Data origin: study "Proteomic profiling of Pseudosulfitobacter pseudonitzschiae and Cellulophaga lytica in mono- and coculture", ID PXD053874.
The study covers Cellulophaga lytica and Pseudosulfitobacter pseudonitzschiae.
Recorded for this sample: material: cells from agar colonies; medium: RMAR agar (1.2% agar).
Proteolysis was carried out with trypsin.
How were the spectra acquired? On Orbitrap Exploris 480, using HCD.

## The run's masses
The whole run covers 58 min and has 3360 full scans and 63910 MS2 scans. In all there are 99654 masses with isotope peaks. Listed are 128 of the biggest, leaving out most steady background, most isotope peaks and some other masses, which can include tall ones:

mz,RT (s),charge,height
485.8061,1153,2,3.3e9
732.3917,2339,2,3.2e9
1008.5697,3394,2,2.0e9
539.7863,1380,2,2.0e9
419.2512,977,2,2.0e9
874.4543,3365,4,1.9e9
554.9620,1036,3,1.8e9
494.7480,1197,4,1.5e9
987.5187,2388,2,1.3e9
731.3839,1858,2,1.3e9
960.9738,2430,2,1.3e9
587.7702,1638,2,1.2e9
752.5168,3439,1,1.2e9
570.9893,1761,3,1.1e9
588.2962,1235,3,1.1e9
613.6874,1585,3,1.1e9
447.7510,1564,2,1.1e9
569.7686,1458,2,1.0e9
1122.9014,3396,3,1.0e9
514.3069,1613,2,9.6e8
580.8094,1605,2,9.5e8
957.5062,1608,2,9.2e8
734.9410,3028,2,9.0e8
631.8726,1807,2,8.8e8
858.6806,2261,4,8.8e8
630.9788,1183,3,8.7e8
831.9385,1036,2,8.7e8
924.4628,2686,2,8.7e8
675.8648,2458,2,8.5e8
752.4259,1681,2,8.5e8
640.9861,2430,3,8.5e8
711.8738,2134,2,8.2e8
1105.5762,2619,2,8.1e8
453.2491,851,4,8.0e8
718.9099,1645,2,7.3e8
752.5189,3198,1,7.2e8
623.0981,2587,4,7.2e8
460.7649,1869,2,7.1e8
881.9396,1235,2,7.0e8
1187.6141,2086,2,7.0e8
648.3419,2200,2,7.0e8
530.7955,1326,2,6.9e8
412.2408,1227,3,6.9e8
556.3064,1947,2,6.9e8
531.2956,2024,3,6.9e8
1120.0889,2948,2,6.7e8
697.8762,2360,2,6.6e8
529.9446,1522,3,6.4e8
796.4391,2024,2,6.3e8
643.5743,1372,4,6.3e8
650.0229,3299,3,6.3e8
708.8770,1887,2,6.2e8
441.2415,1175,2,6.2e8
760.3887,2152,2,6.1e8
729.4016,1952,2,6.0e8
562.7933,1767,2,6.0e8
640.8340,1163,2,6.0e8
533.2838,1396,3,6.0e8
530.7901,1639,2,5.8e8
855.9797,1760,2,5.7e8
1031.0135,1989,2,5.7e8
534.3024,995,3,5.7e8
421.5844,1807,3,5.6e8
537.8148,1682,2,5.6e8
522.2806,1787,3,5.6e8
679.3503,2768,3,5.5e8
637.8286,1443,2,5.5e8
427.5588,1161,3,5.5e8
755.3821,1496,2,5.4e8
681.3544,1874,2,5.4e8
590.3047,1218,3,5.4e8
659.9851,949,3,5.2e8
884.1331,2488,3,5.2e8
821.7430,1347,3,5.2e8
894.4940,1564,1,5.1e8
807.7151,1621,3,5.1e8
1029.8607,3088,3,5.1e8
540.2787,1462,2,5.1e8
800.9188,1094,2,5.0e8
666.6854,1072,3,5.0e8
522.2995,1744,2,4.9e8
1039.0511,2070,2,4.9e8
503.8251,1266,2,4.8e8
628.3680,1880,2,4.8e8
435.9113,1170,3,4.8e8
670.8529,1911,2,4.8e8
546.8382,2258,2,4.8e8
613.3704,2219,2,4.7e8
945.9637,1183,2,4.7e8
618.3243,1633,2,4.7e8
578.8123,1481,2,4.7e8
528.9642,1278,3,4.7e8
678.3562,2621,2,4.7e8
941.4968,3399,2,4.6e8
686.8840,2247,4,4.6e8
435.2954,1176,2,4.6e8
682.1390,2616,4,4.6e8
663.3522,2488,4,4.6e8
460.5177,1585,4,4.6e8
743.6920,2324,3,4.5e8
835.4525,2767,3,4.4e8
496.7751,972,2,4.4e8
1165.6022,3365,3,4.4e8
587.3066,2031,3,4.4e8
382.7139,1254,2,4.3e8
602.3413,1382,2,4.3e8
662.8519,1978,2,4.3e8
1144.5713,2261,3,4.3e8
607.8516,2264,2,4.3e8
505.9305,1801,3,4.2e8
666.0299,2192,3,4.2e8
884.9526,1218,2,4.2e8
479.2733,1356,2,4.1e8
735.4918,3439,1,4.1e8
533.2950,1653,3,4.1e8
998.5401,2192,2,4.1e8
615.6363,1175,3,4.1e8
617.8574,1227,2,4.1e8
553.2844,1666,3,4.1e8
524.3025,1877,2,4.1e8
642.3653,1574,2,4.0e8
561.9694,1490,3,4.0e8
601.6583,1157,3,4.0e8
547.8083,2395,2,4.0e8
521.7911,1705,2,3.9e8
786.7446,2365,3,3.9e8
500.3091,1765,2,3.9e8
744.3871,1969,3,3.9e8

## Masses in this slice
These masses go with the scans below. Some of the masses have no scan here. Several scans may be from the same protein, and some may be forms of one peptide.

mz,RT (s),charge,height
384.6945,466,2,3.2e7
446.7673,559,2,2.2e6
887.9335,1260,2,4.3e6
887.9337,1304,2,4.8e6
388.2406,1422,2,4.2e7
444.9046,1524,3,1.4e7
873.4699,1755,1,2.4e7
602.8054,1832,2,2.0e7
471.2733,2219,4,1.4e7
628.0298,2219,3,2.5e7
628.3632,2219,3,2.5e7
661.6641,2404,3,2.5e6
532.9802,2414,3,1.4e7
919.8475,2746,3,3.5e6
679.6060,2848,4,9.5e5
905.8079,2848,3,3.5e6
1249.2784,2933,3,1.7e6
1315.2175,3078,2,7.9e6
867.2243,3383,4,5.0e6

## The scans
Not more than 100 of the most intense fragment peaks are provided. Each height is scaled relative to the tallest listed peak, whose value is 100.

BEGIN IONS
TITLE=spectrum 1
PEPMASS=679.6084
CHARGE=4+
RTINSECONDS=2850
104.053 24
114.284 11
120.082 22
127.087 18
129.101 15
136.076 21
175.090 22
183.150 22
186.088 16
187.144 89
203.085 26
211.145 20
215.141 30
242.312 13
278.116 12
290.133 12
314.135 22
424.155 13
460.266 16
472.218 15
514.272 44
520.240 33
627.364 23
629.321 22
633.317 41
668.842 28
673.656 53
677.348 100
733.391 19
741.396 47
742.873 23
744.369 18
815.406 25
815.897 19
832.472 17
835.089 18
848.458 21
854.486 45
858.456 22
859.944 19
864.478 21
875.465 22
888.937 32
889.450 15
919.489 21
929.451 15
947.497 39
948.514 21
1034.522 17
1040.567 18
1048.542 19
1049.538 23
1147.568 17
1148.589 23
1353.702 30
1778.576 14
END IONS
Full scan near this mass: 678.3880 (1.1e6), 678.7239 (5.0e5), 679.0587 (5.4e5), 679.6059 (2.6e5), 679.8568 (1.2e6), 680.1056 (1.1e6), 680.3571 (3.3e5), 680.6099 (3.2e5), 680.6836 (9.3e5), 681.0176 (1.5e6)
Peptide call: TLNYIKDVVANMPTDWLNLTTHR, fairly confident, 90%
Interpreted peaks: {"104.053": "imm. M", "136.076": "imm. Y", "187.144": "a2", "215.141": "b2", "314.135": "int(PTD)", "514.272": "y4", "627.364": "y5", "668.842": "y11-NH3++", "677.348": "y11++", "741.396": "y6", "742.873": "y12++", "848.458": "b7", "854.486": "y7", "1040.567": "y8", "1353.702": "y11"}

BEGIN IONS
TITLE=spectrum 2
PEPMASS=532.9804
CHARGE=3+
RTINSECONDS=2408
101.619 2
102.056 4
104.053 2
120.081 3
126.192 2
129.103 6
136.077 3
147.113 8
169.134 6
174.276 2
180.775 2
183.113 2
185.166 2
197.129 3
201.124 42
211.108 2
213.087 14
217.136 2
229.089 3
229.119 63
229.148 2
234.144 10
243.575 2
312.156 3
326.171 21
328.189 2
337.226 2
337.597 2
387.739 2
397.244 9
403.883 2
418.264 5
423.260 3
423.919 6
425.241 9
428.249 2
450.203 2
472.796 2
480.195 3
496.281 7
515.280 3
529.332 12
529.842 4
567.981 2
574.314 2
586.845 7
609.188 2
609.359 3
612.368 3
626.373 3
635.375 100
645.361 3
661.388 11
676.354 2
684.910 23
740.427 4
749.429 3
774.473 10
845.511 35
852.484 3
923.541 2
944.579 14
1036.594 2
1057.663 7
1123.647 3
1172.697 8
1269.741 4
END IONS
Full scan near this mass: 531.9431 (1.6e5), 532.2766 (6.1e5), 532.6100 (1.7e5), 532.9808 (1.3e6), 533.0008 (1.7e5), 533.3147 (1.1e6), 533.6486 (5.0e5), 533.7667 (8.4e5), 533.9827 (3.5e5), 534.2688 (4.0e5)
Peptide call: VEVPDLVALKDALSK, confident, 99%
Interpreted peaks: {"102.056": "imm. E", "129.103": "y1-H2O", "147.113": "y1", "169.134": "int(VP-CO)", "197.129": "int(VP)", "201.124": "a2", "211.108": "b2-H2O", "213.087": "int(PD)", "229.119": "b2", "234.144": "y2", "312.156": "int(VPD)", "326.171": "int(EVP)", "328.189": "b3", "387.739": "y7++", "397.244": "a4", "418.264": "y4", "423.260": "y8++", "423.919": "y12+++", "425.241": "b4", "428.249": "int(ALKD)", "472.796": "y9++", "496.281": "int(PDLVA)", "515.280": "y5-H2O", "529.332": "y10++", "586.845": "y11++", "609.359": "int(PDLVAL)", "626.373": "y12-H2O++", "635.375": "y12++", "661.388": "y6", "684.910": "y13++", "740.427": "y14-H2O++", "749.429": "y14++", "774.473": "y7", "845.511": "y8", "944.579": "y9", "1057.663": "y10", "1172.697": "y11", "1269.741": "y12"}

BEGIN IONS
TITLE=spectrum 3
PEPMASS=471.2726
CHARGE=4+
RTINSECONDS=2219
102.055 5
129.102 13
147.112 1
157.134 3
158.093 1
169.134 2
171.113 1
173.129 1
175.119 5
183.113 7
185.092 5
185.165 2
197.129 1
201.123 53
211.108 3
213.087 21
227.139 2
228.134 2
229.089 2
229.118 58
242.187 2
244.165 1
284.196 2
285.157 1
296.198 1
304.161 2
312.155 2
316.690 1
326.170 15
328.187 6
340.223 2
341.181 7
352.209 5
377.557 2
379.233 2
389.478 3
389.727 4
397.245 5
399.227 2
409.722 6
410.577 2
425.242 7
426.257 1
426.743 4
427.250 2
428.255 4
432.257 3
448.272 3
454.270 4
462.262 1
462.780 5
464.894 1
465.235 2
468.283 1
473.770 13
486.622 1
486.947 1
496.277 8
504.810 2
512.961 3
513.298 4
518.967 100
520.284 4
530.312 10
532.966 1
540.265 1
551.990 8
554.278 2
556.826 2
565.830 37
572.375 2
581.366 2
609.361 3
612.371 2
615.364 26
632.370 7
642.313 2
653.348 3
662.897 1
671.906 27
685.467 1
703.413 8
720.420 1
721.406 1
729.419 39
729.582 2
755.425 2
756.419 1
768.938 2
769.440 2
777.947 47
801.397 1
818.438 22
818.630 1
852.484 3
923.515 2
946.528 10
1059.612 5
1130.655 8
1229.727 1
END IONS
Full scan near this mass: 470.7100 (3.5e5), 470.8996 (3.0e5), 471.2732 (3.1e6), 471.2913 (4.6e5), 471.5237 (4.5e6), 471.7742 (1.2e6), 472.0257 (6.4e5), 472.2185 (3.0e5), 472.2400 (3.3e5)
Relative to scan 2, the neutral mass is about 285.14 Da heavier. Shared peaks include that scan's b2, b3 and b4. Moved by the same mass, divided by the ion's charge: that scan's y1 to 432.257 (y3 here), y4 to 703.413 (y6 here), y6 to 946.528 (y8 here), y7 to 1059.612 (y9 here), y7++ to 530.312 (y9++ here).
Peptide call: VEVPDLVALKDALSKER, confident, 99%
Interpreted peaks: {"102.055": "imm. E", "158.093": "y1-NH3", "169.134": "int(VP-CO)", "171.113": "int(VA)", "175.119": "y1", "185.092": "int(PD-CO)", "197.129": "int(VP)", "201.123": "a2", "211.108": "b2-H2O", "213.087": "int(PD)", "229.118": "b2", "242.187": "int(LK)", "284.196": "int(LVA)", "304.161": "y2", "312.155": "int(VPD)", "316.690": "y5++", "326.170": "int(EVP)", "328.187": "b3", "352.209": "y6++", "377.557": "y10+++", "389.478": "y14++++", "389.727": "y14++++ isotope", "397.245": "a4", "399.227": "int(DLVA)", "409.722": "y7++", "410.577": "y11+++", "425.242": "b4", "432.257": "y3", "448.272": "y12+++", "473.770": "y8++", "486.622": "y13+++", "496.277": "int(PDLVA)", "518.967": "y14+++", "530.312": "y9++", "540.265": "b5", "551.990": "y15+++", "556.826": "y10-H2O++", "565.830": "y10++", "609.361": "int(PDLVAL)", "615.364": "y11++", "632.370": "y5", "653.348": "b6", "662.897": "y12-H2O++", "671.906": "y12++", "703.413": "y6", "720.420": "y13-H2O++", "729.419": "y13++", "768.938": "y14-H2O++", "769.440": "y14-NH3++", "777.947": "y14++", "818.438": "y7", "946.528": "y8", "1059.612": "y9", "1130.655": "y10", "1229.727": "y11"}

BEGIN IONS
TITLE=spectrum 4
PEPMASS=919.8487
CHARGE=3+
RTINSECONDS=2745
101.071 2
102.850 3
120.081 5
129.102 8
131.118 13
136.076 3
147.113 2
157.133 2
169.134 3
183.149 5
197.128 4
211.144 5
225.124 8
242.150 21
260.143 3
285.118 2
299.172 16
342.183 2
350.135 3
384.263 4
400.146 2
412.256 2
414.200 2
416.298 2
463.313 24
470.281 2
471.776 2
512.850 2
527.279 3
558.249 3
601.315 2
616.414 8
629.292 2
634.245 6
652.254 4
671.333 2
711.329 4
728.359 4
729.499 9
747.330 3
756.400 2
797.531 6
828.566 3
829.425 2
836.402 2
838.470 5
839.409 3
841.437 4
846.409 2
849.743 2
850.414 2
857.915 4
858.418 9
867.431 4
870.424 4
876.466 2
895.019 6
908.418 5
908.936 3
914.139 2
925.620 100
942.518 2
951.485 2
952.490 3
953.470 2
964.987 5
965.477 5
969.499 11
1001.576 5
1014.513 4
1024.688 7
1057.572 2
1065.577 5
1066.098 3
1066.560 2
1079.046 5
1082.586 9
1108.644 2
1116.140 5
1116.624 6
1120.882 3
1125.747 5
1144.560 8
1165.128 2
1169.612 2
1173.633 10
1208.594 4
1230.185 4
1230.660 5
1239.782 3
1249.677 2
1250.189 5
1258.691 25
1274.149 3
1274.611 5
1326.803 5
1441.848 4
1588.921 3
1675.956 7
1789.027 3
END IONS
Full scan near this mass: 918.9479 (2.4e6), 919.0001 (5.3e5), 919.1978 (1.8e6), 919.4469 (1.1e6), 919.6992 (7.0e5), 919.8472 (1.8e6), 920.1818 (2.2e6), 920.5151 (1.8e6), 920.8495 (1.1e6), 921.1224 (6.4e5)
Peptide call: LQGLDTQNVISFDSNTVPVLSILRK, confident, 99%
Interpreted peaks: {"101.071": "imm. Q", "120.081": "imm. F", "129.102": "y1-H2O", "147.113": "y1", "169.134": "int(VP-CO)", "197.128": "int(VP)", "225.124": "b2-NH3", "242.150": "b2", "299.172": "b3", "350.135": "int(SFD)", "384.263": "a4", "412.256": "b4", "414.200": "int(QGLD)", "416.298": "y3", "463.313": "y8++", "512.850": "y9++", "527.279": "b5", "616.414": "y5", "729.499": "y6", "756.400": "b7", "828.566": "y7", "838.470": "y15++", "870.424": "b8", "895.019": "y16++", "925.620": "y8", "951.485": "b9-H2O", "952.490": "b9-NH3", "969.499": "b9", "1001.576": "y18++", "1024.688": "y9", "1065.577": "b10-NH3", "1082.586": "b10", "1116.140": "y20++", "1125.747": "y10", "1165.128": "y21-NH3++", "1169.612": "b11", "1173.633": "y21++", "1230.185": "y22++", "1239.782": "y11", "1249.677": "y23-H2O++", "1250.189": "y23-NH3++", "1258.691": "y23++", "1326.803": "y12", "1441.848": "y13", "1588.921": "y14", "1675.956": "y15", "1789.027": "y16"}

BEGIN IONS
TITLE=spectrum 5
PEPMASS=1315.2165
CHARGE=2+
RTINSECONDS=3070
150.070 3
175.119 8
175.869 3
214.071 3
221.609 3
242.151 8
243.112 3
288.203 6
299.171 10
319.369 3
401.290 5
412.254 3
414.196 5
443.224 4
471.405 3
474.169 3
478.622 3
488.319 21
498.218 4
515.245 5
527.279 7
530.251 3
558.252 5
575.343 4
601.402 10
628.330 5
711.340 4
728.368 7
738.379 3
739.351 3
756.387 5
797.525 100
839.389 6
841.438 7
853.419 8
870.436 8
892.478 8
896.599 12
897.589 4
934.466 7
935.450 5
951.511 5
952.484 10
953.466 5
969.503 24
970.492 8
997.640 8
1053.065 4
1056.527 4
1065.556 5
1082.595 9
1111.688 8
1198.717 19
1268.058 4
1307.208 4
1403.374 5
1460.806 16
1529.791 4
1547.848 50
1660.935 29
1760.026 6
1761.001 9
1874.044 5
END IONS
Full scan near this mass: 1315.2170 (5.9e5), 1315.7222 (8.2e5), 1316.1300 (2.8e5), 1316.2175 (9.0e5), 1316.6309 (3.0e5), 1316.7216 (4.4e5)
Against scan 4, the neutral mass is about 128.11 Da lighter. The peaks in common include scan 4's b2, b3, b4, b5, b7, b8, b9 and b10. Moved by the same mass: scan 4's y5 to 488.319 (y4 here), y6 to 601.402 (y5 here), y8 to 797.525 (y7 here), y9 to 896.599 (y8 here), y10 to 997.640 (y9 here).
Peptide call: LQGLDTQNVISFDSNTVPVLSILR, confident, 99%
Interpreted peaks: {"175.119": "y1", "242.151": "b2", "288.203": "y2", "299.171": "b3", "401.290": "y3", "412.254": "b4", "414.196": "int(QGLD)", "443.224": "int(TQNV)", "488.319": "y4", "527.279": "b5", "601.402": "y5", "628.330": "b6", "738.379": "b7-H2O", "739.351": "b7-NH3", "756.387": "b7", "797.525": "y7", "853.419": "b8-NH3", "870.436": "b8", "896.599": "y8", "952.484": "b9-NH3", "969.503": "b9", "997.640": "y9", "1065.556": "b10-NH3", "1082.595": "b10", "1111.688": "y10", "1198.717": "y11", "1460.806": "y13", "1547.848": "y14", "1660.935": "y15", "1760.026": "y16", "1874.044": "y17"}

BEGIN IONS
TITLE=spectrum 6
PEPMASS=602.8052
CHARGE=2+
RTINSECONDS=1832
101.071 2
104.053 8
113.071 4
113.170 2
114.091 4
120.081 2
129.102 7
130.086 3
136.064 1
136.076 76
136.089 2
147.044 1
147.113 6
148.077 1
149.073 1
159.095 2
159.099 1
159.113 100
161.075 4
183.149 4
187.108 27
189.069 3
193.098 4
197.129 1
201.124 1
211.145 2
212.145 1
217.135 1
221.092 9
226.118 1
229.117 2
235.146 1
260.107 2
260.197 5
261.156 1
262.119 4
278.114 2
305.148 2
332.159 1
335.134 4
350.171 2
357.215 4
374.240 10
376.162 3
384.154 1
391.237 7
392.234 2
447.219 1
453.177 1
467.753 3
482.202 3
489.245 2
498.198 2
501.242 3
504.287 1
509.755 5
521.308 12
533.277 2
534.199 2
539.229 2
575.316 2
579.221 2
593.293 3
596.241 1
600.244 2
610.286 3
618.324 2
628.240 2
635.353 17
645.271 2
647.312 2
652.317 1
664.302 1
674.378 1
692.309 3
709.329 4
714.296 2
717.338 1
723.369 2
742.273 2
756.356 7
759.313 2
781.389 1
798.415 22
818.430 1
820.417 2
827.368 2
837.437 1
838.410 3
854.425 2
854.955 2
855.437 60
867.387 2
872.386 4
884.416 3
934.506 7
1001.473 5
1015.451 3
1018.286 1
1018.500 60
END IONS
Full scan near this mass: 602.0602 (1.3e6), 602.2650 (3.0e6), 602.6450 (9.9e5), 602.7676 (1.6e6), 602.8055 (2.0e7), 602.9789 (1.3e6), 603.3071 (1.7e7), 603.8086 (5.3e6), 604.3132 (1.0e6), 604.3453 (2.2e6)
Peptide call: SVYGYNFNLK, confident, 99%
Interpreted peaks: {"120.081": "imm. F", "129.102": "y1-H2O", "130.086": "y1-NH3", "136.076": "imm. Y", "147.113": "y1", "159.113": "a2", "187.108": "b2", "193.098": "int(YG-CO)", "221.092": "int(YG)", "260.197": "y2", "262.119": "int(NF)", "278.114": "int(YN)", "332.159": "b3-H2O", "335.134": "int(GYN)", "350.171": "b3", "357.215": "y3-NH3", "374.240": "y3", "376.162": "int(NFN)", "384.154": "int(YGY)", "482.202": "int(GYNF)", "489.245": "int(NFNL)", "498.198": "int(YGYN)", "501.242": "y8-NH3++", "504.287": "y4-NH3", "509.755": "y8++", "521.308": "y4", "539.229": "int(YNFN)", "618.324": "y5-NH3", "635.353": "y5", "781.389": "y6-NH3", "798.415": "y6", "838.410": "y7-NH3", "855.437": "y7", "1001.473": "y8-NH3", "1018.500": "y8"}

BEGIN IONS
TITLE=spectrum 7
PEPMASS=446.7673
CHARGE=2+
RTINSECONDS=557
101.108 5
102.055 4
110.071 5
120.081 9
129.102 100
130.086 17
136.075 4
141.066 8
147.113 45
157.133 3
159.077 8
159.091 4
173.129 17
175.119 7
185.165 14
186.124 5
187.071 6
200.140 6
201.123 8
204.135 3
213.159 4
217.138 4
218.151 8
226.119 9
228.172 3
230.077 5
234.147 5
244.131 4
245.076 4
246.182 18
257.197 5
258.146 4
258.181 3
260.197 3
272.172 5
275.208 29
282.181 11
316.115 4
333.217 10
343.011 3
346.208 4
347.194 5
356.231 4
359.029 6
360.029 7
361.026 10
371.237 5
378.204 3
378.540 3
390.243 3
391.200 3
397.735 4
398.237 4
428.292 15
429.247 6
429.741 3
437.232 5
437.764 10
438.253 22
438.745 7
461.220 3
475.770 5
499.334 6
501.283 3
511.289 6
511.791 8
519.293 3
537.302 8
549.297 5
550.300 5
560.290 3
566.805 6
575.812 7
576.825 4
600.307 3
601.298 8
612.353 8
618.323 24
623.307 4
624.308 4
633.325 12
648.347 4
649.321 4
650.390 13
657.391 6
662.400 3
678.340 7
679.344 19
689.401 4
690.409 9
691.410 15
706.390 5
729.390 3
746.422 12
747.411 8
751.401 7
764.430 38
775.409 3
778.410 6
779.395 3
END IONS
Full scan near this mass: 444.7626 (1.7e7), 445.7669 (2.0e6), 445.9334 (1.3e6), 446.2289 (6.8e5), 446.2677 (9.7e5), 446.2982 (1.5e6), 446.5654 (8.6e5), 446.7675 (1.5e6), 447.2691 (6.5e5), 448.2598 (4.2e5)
Peptide call: KNLFDKK, confident, 99%
Interpreted peaks: {"101.108": "a1", "120.081": "imm. F", "129.102": "y1-H2O", "130.086": "y1-NH3", "147.113": "y1", "226.119": "b2-NH3", "257.197": "y2-H2O", "258.181": "y2-NH3", "275.208": "y2", "356.231": "b3", "391.200": "int(FDK)", "437.764": "parent-H2O++", "438.253": "parent-NH3++", "519.293": "y4-H2O", "537.302": "y4", "600.307": "b5-H2O", "601.298": "b5-NH3", "618.323": "b5", "650.390": "y5", "729.390": "b6-NH3", "746.422": "b6", "747.411": "y6-NH3", "764.430": "y6"}

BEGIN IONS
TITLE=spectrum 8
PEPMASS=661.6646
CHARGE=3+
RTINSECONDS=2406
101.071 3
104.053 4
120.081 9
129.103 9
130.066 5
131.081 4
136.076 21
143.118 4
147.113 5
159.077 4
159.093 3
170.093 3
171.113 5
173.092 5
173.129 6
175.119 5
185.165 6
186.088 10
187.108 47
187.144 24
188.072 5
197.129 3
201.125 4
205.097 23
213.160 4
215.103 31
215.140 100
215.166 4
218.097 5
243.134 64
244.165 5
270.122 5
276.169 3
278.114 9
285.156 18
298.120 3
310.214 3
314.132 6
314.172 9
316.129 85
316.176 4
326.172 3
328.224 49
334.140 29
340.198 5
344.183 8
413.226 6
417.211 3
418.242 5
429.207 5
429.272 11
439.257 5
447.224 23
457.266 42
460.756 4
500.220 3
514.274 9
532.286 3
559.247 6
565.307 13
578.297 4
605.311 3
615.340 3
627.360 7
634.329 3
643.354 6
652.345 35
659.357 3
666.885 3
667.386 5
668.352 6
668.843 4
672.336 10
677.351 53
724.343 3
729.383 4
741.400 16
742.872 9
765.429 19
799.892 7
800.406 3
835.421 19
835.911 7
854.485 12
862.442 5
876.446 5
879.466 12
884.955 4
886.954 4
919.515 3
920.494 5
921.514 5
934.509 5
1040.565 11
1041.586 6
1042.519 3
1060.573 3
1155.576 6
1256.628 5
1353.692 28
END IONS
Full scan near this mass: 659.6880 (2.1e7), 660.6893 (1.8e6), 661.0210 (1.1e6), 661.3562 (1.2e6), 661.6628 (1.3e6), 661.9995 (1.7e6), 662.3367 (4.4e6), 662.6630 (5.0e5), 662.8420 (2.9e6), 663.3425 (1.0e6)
Relative to scan 1, the neutral mass is about 732.43 Da lighter. Shared peaks include that scan's y4, y5, y6, y7, y8, y11, y11++ and y12++.
Peptide call: DVVANMPTDWLNLTTHR, confident, 99%
Interpreted peaks: {"104.053": "imm. M", "159.093": "imm. W", "175.119": "y1", "187.108": "a2", "215.103": "b2", "285.156": "int(VAN)", "314.172": "b3", "413.226": "y3", "514.274": "y4", "578.297": "y9++", "627.360": "y5", "668.352": "y11-H2O++", "668.843": "y11-NH3++", "677.351": "y11++", "741.400": "y6", "742.872": "y12++", "799.892": "y13++", "854.485": "y7", "1040.565": "y8", "1256.628": "y10", "1353.692": "y11"}

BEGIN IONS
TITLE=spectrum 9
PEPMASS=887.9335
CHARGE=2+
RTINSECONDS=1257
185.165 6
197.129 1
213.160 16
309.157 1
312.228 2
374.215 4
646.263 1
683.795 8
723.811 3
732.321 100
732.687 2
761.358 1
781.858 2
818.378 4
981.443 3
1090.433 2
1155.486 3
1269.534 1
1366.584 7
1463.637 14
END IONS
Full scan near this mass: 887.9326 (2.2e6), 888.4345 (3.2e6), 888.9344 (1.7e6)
Peptide call: IVVPPNC[+71.0371]YGGTNDQAR, fairly confident, 90%
Interpreted peaks: {"185.165": "a2", "197.129": "int(VP)", "213.160": "b2", "309.157": "int(PPN)", "312.228": "b3", "374.215": "y3", "646.263": "int(PPNC[+71.0371]Y)", "683.795": "y12++", "723.811": "y13-NH3++", "732.321": "y13++", "761.358": "y7", "781.858": "y14++", "818.378": "y8", "981.443": "y9", "1155.486": "y10", "1269.534": "y11", "1366.584": "y12", "1463.637": "y13"}

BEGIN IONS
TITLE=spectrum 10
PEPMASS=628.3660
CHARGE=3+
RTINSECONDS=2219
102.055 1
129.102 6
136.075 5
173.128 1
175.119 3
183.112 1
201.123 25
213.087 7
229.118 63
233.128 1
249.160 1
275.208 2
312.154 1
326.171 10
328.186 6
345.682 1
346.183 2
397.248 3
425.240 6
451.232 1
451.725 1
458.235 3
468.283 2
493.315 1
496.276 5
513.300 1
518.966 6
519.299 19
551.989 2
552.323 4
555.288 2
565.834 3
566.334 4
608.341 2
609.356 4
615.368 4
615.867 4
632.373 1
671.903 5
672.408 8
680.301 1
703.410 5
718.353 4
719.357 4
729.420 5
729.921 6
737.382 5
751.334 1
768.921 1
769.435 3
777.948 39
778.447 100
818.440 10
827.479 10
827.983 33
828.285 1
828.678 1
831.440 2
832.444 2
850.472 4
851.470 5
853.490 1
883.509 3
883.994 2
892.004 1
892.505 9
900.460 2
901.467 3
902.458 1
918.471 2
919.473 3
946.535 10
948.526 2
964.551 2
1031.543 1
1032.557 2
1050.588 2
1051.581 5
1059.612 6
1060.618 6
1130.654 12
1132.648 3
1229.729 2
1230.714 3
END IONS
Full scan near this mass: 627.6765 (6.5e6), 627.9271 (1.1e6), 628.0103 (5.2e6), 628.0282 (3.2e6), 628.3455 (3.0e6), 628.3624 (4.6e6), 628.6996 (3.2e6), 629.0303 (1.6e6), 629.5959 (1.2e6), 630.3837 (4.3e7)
Peptide call: VEVPDLVALKDALSKER with an M+1 precursor, fairly confident, 90%
Interpreted peaks: {"102.055": "imm. E", "175.119": "y1", "201.123": "a2", "229.118": "b2", "312.154": "int(VPD)", "326.171": "int(EVP)", "328.186": "b3", "397.248": "a4", "425.240": "b4", "496.276": "int(PDLVA)", "518.966": "y14+++", "519.299": "y14+++ isotope", "551.989": "y15+++", "552.323": "y15+++ isotope", "565.834": "y10++", "566.334": "y10++ isotope", "615.368": "y11++", "615.867": "y11++ isotope", "632.373": "y5", "671.903": "y12++", "672.408": "y12++ isotope", "703.410": "y6", "729.420": "y13++", "729.921": "y13++ isotope", "769.435": "y14-NH3++", "777.948": "y14++", "778.447": "y14++ isotope", "818.440": "y7", "827.479": "y15++", "827.983": "y15++ isotope", "892.004": "y16++", "892.505": "y16++ isotope", "946.535": "y8", "1059.612": "y9", "1060.618": "y9 isotope", "1130.654": "y10", "1229.729": "y11"}

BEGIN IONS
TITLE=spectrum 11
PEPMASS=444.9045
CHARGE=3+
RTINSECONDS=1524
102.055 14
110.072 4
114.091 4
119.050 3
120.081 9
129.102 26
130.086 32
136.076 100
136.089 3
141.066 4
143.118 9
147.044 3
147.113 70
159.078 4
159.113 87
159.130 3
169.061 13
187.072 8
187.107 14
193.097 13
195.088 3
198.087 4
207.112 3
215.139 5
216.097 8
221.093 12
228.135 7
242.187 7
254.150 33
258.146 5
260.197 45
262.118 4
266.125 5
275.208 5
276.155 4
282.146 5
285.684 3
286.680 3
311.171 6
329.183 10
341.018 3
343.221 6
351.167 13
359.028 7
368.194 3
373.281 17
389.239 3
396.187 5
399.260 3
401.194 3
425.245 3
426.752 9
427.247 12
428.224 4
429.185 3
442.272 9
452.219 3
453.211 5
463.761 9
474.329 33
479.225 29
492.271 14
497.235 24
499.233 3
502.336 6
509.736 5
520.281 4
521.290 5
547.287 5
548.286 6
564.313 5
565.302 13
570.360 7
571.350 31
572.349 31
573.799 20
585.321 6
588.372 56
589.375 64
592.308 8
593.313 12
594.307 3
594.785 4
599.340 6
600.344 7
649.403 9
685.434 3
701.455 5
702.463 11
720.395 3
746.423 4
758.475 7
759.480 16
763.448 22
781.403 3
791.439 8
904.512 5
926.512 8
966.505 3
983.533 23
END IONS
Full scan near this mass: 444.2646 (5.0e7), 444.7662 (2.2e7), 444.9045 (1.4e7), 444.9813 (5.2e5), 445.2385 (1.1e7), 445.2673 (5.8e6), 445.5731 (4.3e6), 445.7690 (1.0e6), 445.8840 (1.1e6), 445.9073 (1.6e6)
Relative to scan 6, this peptide measures about 128.10 Da heavier. Recurring here: that scan's b2 and y1. Moved by the same mass: that scan's y3 to 502.336 (y4 here), y4 to 649.403 (y5 here), y5 to 763.448 (y6 here), y6 to 926.512 (y7 here), y7 to 983.533 (y8 here).
Peptide call: SVYGYNFNLKK, confident, 99%
Interpreted peaks: {"120.081": "imm. F", "129.102": "y1-H2O", "130.086": "y1-NH3", "136.076": "imm. Y", "147.113": "y1", "159.113": "a2", "187.107": "b2", "275.208": "y2", "463.761": "y7++", "492.271": "y8++", "502.336": "y4", "573.799": "y9++", "649.403": "y5", "746.423": "y6-NH3", "763.448": "y6", "926.512": "y7", "966.505": "y8-NH3", "983.533": "y8"}
Probably co-isolated: EGINTILK (2+), giving b2 187.072, y2 260.197, y3 373.281, y4 474.329, y5 588.372, y6 701.455, y7 758.475

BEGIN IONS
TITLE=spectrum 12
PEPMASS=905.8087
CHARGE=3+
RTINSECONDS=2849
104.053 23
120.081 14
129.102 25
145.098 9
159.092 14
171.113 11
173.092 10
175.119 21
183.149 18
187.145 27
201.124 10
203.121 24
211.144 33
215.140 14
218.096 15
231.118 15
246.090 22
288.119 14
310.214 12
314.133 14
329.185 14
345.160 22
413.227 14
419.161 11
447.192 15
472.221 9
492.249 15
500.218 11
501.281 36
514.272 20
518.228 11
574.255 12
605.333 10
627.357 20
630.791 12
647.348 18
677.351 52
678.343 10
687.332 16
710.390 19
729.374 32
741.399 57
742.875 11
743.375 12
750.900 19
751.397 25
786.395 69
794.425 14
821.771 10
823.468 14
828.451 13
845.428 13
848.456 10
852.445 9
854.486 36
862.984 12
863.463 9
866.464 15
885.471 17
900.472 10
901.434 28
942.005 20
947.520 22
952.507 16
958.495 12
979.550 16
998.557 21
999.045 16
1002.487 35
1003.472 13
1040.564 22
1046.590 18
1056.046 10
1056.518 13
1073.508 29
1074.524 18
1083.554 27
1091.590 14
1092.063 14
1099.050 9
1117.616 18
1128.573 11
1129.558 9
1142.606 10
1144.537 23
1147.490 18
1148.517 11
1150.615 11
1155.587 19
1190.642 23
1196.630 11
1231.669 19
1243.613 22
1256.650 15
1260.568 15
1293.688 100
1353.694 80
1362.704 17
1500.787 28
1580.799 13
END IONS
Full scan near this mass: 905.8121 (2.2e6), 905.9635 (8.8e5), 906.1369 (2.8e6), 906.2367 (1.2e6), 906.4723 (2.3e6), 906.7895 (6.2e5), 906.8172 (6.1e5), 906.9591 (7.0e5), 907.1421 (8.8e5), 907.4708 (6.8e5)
Same neutral mass as scan 1, in a different charge state and at about the same time. The peaks in common include scan 1's y4, y5, y6, y7, y8, y11, y11++ and y12++.
Peptide call: TLNYIKDVVANMPTDWLNLTTHR, confident, 99%
Interpreted peaks: {"104.053": "imm. M", "159.092": "imm. W", "175.119": "y1", "187.145": "a2", "215.140": "b2", "314.133": "int(PTD)", "329.185": "b3", "413.227": "y3", "492.249": "b4", "500.218": "int(PTDW)", "514.272": "y4", "605.333": "b5", "627.357": "y5", "677.351": "y11++", "741.399": "y6", "742.875": "y12++", "743.375": "y12++ isotope", "848.456": "b7", "854.486": "y7", "947.520": "b8", "1040.564": "y8", "1046.590": "b9", "1056.046": "y18++", "1117.616": "b10", "1155.587": "y9", "1231.669": "b11", "1256.650": "y10", "1353.694": "y11", "1362.704": "b12"}
Probably co-isolated: NMVTGAAQMDGAILVVAATDGPMPQTR (3+), giving b2 246.090, b3 345.160, y4 501.281, y6 729.374, y7 786.395, y10 1073.508, y11 1144.537, b12 1147.490, y12 1243.613, b13 1260.568

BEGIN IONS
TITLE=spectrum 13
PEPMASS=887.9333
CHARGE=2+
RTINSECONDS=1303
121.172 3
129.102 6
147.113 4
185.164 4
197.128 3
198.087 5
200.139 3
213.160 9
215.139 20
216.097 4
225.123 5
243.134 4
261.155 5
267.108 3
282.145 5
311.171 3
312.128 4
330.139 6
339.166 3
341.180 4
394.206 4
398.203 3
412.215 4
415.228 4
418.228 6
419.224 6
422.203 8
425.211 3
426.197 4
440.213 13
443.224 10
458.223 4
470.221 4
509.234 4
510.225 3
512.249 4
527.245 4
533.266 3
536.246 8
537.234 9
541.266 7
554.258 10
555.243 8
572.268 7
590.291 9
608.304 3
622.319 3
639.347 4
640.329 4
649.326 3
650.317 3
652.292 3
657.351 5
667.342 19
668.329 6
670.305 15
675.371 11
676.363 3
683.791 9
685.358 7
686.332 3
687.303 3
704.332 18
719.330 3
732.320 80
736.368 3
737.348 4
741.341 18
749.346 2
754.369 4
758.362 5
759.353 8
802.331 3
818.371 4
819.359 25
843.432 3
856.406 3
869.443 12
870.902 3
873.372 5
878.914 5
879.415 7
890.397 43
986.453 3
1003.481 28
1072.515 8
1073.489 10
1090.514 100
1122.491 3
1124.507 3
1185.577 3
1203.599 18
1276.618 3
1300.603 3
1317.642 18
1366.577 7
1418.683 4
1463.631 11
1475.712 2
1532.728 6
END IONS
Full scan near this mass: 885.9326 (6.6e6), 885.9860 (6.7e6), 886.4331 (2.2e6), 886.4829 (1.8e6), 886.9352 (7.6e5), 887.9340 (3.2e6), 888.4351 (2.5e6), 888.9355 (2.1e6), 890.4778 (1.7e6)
Same precursor as scan 9. The peaks in common include that scan's b2, y8, y12, y12++, y13 and y13++.
Peptide call: IVVPPNC[+71.0371]YGGTNDQAR, fairly confident, 90%
Interpreted peaks: {"185.164": "a2", "213.160": "b2", "683.791": "y12++", "687.303": "y6-NH3", "704.332": "y6", "732.320": "y13++", "818.371": "y8", "879.415": "parent-NH3++", "1366.577": "y12", "1463.631": "y13"}

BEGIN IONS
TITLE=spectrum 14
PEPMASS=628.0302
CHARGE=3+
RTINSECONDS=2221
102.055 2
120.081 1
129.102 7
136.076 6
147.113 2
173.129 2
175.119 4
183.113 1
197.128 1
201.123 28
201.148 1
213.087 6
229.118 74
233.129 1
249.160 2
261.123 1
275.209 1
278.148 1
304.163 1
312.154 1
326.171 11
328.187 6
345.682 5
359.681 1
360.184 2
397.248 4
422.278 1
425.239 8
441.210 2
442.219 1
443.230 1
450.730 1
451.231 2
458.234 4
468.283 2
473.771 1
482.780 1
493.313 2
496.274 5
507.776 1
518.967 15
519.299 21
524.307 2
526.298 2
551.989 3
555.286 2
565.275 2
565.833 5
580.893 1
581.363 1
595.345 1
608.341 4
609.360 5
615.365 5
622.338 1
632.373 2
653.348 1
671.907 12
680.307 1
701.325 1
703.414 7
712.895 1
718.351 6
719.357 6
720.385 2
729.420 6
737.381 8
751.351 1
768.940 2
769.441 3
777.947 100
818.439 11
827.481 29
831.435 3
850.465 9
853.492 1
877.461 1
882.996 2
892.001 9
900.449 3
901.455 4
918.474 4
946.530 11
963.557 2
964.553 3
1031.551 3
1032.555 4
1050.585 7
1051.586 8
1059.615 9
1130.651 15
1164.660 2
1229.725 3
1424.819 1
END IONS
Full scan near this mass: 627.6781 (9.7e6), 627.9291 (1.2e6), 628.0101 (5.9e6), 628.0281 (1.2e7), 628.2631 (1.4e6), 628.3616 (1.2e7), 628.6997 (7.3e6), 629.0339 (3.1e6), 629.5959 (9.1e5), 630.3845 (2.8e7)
The same neutral mass as scan 3, in a different charge state and at about the same time. Shared peaks include scan 3's y10++, y11, y11++, y12++, y13++, y14++, y14+++ and y15+++.
Peptide call: VEVPDLVALKDALSKER, confident, 99%
Interpreted peaks: {"102.055": "imm. E", "175.119": "y1", "197.128": "int(VP)", "201.123": "a2", "213.087": "int(PD)", "229.118": "b2", "304.163": "y2", "312.154": "int(VPD)", "326.171": "int(EVP)", "328.187": "b3", "425.239": "b4", "473.771": "y8++", "496.274": "int(PDLVA)", "518.967": "y14+++", "519.299": "y14+++ isotope", "524.307": "b10-NH3++", "551.989": "y15+++", "565.833": "y10++", "609.360": "int(PDLVAL)", "615.365": "y11++", "632.373": "y5", "653.348": "b6", "671.907": "y12++", "703.414": "y6", "729.420": "y13++", "768.940": "y14-H2O++", "769.441": "y14-NH3++", "777.947": "y14++", "818.439": "y7", "827.481": "y15++", "882.996": "y16-H2O++", "892.001": "y16++", "946.530": "y8", "1059.615": "y9", "1130.651": "y10", "1229.725": "y11"}
Probably co-isolated: KSNQPYISLLEDAFKK (3+), giving y1 147.113, y2 275.209, y3 422.278, b4 458.234, y4 493.313, b5 555.286, y5 608.341, b6 718.351, y6 737.381, b7 831.435, y7 850.465, b8 918.474, y8 963.557, b9 1031.551, y9 1050.585

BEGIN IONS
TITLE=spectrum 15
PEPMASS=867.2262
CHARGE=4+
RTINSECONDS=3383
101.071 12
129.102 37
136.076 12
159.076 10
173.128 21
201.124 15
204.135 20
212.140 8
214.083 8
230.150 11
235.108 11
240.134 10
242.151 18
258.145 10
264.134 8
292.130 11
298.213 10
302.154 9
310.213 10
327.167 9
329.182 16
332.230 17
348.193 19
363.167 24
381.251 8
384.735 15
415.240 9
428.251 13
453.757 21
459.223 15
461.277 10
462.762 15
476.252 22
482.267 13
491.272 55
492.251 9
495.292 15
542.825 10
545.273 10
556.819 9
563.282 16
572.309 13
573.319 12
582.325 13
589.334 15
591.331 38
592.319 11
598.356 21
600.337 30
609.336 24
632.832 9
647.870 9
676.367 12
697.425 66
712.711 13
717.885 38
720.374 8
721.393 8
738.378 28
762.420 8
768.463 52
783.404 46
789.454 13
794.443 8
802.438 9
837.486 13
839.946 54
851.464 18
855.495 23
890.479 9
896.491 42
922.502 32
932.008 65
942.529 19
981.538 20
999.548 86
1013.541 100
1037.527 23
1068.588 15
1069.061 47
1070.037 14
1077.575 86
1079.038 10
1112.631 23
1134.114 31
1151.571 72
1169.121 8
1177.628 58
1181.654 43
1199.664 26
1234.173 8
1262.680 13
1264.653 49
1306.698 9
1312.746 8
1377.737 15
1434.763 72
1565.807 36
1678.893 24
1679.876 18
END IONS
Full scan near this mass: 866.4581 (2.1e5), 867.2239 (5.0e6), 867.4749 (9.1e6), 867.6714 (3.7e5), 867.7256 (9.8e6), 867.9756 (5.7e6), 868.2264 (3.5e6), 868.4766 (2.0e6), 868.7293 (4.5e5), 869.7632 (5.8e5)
Peptide call: ASTKPLVASSGLSIQYAILMGLINDALENYKGK, confident, 99%
Interpreted peaks: {"101.071": "imm. Q", "129.102": "y1-H2O", "136.076": "imm. Y", "159.076": "b2", "173.128": "int(LS-CO)", "201.124": "int(LS)", "204.135": "y2", "212.140": "int(TK-H2O)", "230.150": "int(TK)", "235.108": "int(YA)", "240.134": "int(VAS-H2O)", "242.151": "int(IQ)", "258.145": "int(VAS)", "264.134": "int(QY-CO)", "292.130": "int(QY)", "298.213": "int(AIL)", "302.154": "int(LMG)", "310.213": "int(PLV)", "329.182": "int(SIQ)", "332.230": "y3", "348.193": "int(YAI)", "363.167": "int(QYA)", "381.251": "int(PLVA)", "384.735": "b8++", "415.240": "int(ILMG)", "428.251": "b9++", "461.277": "int(YAIL)", "462.762": "b10-H2O++", "476.252": "int(IQYA)", "491.272": "b11-H2O++", "495.292": "y4", "556.819": "b12++", "591.331": "b13-H2O++", "598.356": "b6", "600.337": "b13++", "609.336": "y5", "632.832": "y11++", "647.870": "b14-H2O++", "697.425": "b7", "717.885": "y13++", "720.374": "y6-H2O", "738.378": "y6", "768.463": "b8", "783.404": "y14++", "802.438": "b16++", "837.486": "b9-H2O", "839.946": "y15++", "851.464": "y7", "855.495": "b9", "896.491": "y16++", "922.502": "y8", "932.008": "y17++", "942.529": "b10", "981.538": "b11-H2O", "999.548": "b11", "1013.541": "y18++", "1037.527": "y9", "1069.061": "y19-NH3++", "1077.575": "y19++", "1112.631": "b12", "1134.114": "y20++", "1151.571": "y10", "1169.121": "y21-NH3++", "1177.628": "y21++", "1181.654": "b13-H2O", "1199.664": "b13", "1234.173": "y22++", "1262.680": "y23++", "1264.653": "y11", "1312.746": "b14", "1377.737": "y12", "1434.763": "y13", "1565.807": "y14", "1678.893": "y15"}

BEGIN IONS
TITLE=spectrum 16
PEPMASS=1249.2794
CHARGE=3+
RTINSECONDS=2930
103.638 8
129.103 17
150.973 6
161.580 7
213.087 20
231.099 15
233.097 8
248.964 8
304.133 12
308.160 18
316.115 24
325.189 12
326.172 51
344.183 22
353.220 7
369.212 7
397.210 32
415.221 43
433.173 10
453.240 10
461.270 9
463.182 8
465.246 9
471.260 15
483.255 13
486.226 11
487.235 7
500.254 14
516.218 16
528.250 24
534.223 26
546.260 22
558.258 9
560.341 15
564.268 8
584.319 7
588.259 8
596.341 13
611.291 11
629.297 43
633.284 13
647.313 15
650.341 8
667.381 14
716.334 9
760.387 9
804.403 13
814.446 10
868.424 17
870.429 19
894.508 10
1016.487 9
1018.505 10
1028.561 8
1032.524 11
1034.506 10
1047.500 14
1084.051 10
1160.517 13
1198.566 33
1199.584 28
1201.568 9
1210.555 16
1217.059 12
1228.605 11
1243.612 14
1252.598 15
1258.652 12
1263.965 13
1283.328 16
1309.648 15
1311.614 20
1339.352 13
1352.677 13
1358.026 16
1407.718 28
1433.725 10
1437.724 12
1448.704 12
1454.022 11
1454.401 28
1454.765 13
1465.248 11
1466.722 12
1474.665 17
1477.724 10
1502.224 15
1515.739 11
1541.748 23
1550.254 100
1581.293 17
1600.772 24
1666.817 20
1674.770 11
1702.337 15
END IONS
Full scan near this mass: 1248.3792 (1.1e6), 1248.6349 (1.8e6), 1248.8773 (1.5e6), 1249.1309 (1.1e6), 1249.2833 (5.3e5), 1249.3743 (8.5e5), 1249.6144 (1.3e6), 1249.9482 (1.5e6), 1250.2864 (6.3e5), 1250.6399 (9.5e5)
Peptide call: ETIAMTPANSLLALNSLTTEAEYTYNEEDVKADK, confident, 99%
Interpreted peaks: {"129.103": "y1-H2O", "213.087": "b2-H2O", "231.099": "b2", "233.097": "int(MT)", "304.133": "int(AMT)", "326.172": "b3-H2O", "344.183": "b3", "397.210": "b4-H2O", "415.221": "b4", "461.270": "y4", "483.255": "int(PANSL)", "528.250": "b5-H2O", "546.260": "b5", "560.341": "y5", "596.341": "int(PANSLL)", "629.297": "b6-H2O", "647.313": "b6", "804.403": "y7", "1016.487": "b10", "1047.500": "y9", "1160.517": "y20++", "1210.555": "y10", "1217.059": "y21++", "1243.612": "parent-NH3+++", "1252.598": "y22++", "1311.614": "y11", "1474.665": "y12", "1541.748": "y28-NH3++", "1550.254": "y28++", "1600.772": "y29++", "1674.770": "y14"}

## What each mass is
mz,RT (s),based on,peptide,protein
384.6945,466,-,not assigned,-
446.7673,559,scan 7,KNLFDKK,Cys/Met metabolism pyridoxal-phosphate-dependent protein (F0RDE2)
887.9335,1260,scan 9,IVVPPNC[+71.0371]YGGTNDQAR,Cys/Met metabolism pyridoxal-phosphate-dependent protein (F0RDE2)
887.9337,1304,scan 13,IVVPPNC[+71.0371]YGGTNDQAR,Cys/Met metabolism pyridoxal-phosphate-dependent protein (F0RDE2)
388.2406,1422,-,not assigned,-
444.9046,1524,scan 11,SVYGYNFNLKK,Cys/Met metabolism pyridoxal-phosphate-dependent protein (F0RDE2)
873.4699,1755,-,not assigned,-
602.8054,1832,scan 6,SVYGYNFNLK,Cys/Met metabolism pyridoxal-phosphate-dependent protein (F0RDE2)
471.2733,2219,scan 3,VEVPDLVALKDALSKER,Cys/Met metabolism pyridoxal-phosphate-dependent protein (F0RDE2)
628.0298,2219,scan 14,VEVPDLVALKDALSKER,Cys/Met metabolism pyridoxal-phosphate-dependent protein (F0RDE2)
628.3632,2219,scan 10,VEVPDLVALKDALSKER with an M+1 precursor,Cys/Met metabolism pyridoxal-phosphate-dependent protein (F0RDE2)
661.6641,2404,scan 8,DVVANMPTDWLNLTTHR,Cys/Met metabolism pyridoxal-phosphate-dependent protein (F0RDE2)
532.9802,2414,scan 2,VEVPDLVALKDALSK,Cys/Met metabolism pyridoxal-phosphate-dependent protein (F0RDE2)
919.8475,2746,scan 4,LQGLDTQNVISFDSNTVPVLSILRK,Cys/Met metabolism pyridoxal-phosphate-dependent protein (F0RDE2)
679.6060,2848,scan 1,TLNYIKDVVANMPTDWLNLTTHR,Cys/Met metabolism pyridoxal-phosphate-dependent protein (F0RDE2)
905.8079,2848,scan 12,TLNYIKDVVANMPTDWLNLTTHR,Cys/Met metabolism pyridoxal-phosphate-dependent protein (F0RDE2)
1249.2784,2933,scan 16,ETIAMTPANSLLALNSLTTEAEYTYNEEDVKADK,Cys/Met metabolism pyridoxal-phosphate-dependent protein (F0RDE2)
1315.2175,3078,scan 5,LQGLDTQNVISFDSNTVPVLSILR,Cys/Met metabolism pyridoxal-phosphate-dependent protein (F0RDE2)
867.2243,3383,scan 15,ASTKPLVASSGLSIQYAILMGLINDALENYKGK,Cys/Met metabolism pyridoxal-phosphate-dependent protein (F0RDE2)

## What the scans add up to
- Scans 1, 2, 3, 4, 5, 6, 7, 8, 9, 10, 11, 12, 13, 14, 15 and 16: 12 peptides of Cys/Met metabolism pyridoxal-phosphate-dependent protein (Celly_3067, F0RDE2). These scans cover residues 6-28, 86-116, 137-147, 219-252, 265-297, 301-316 and 368-384 of its 619 residues.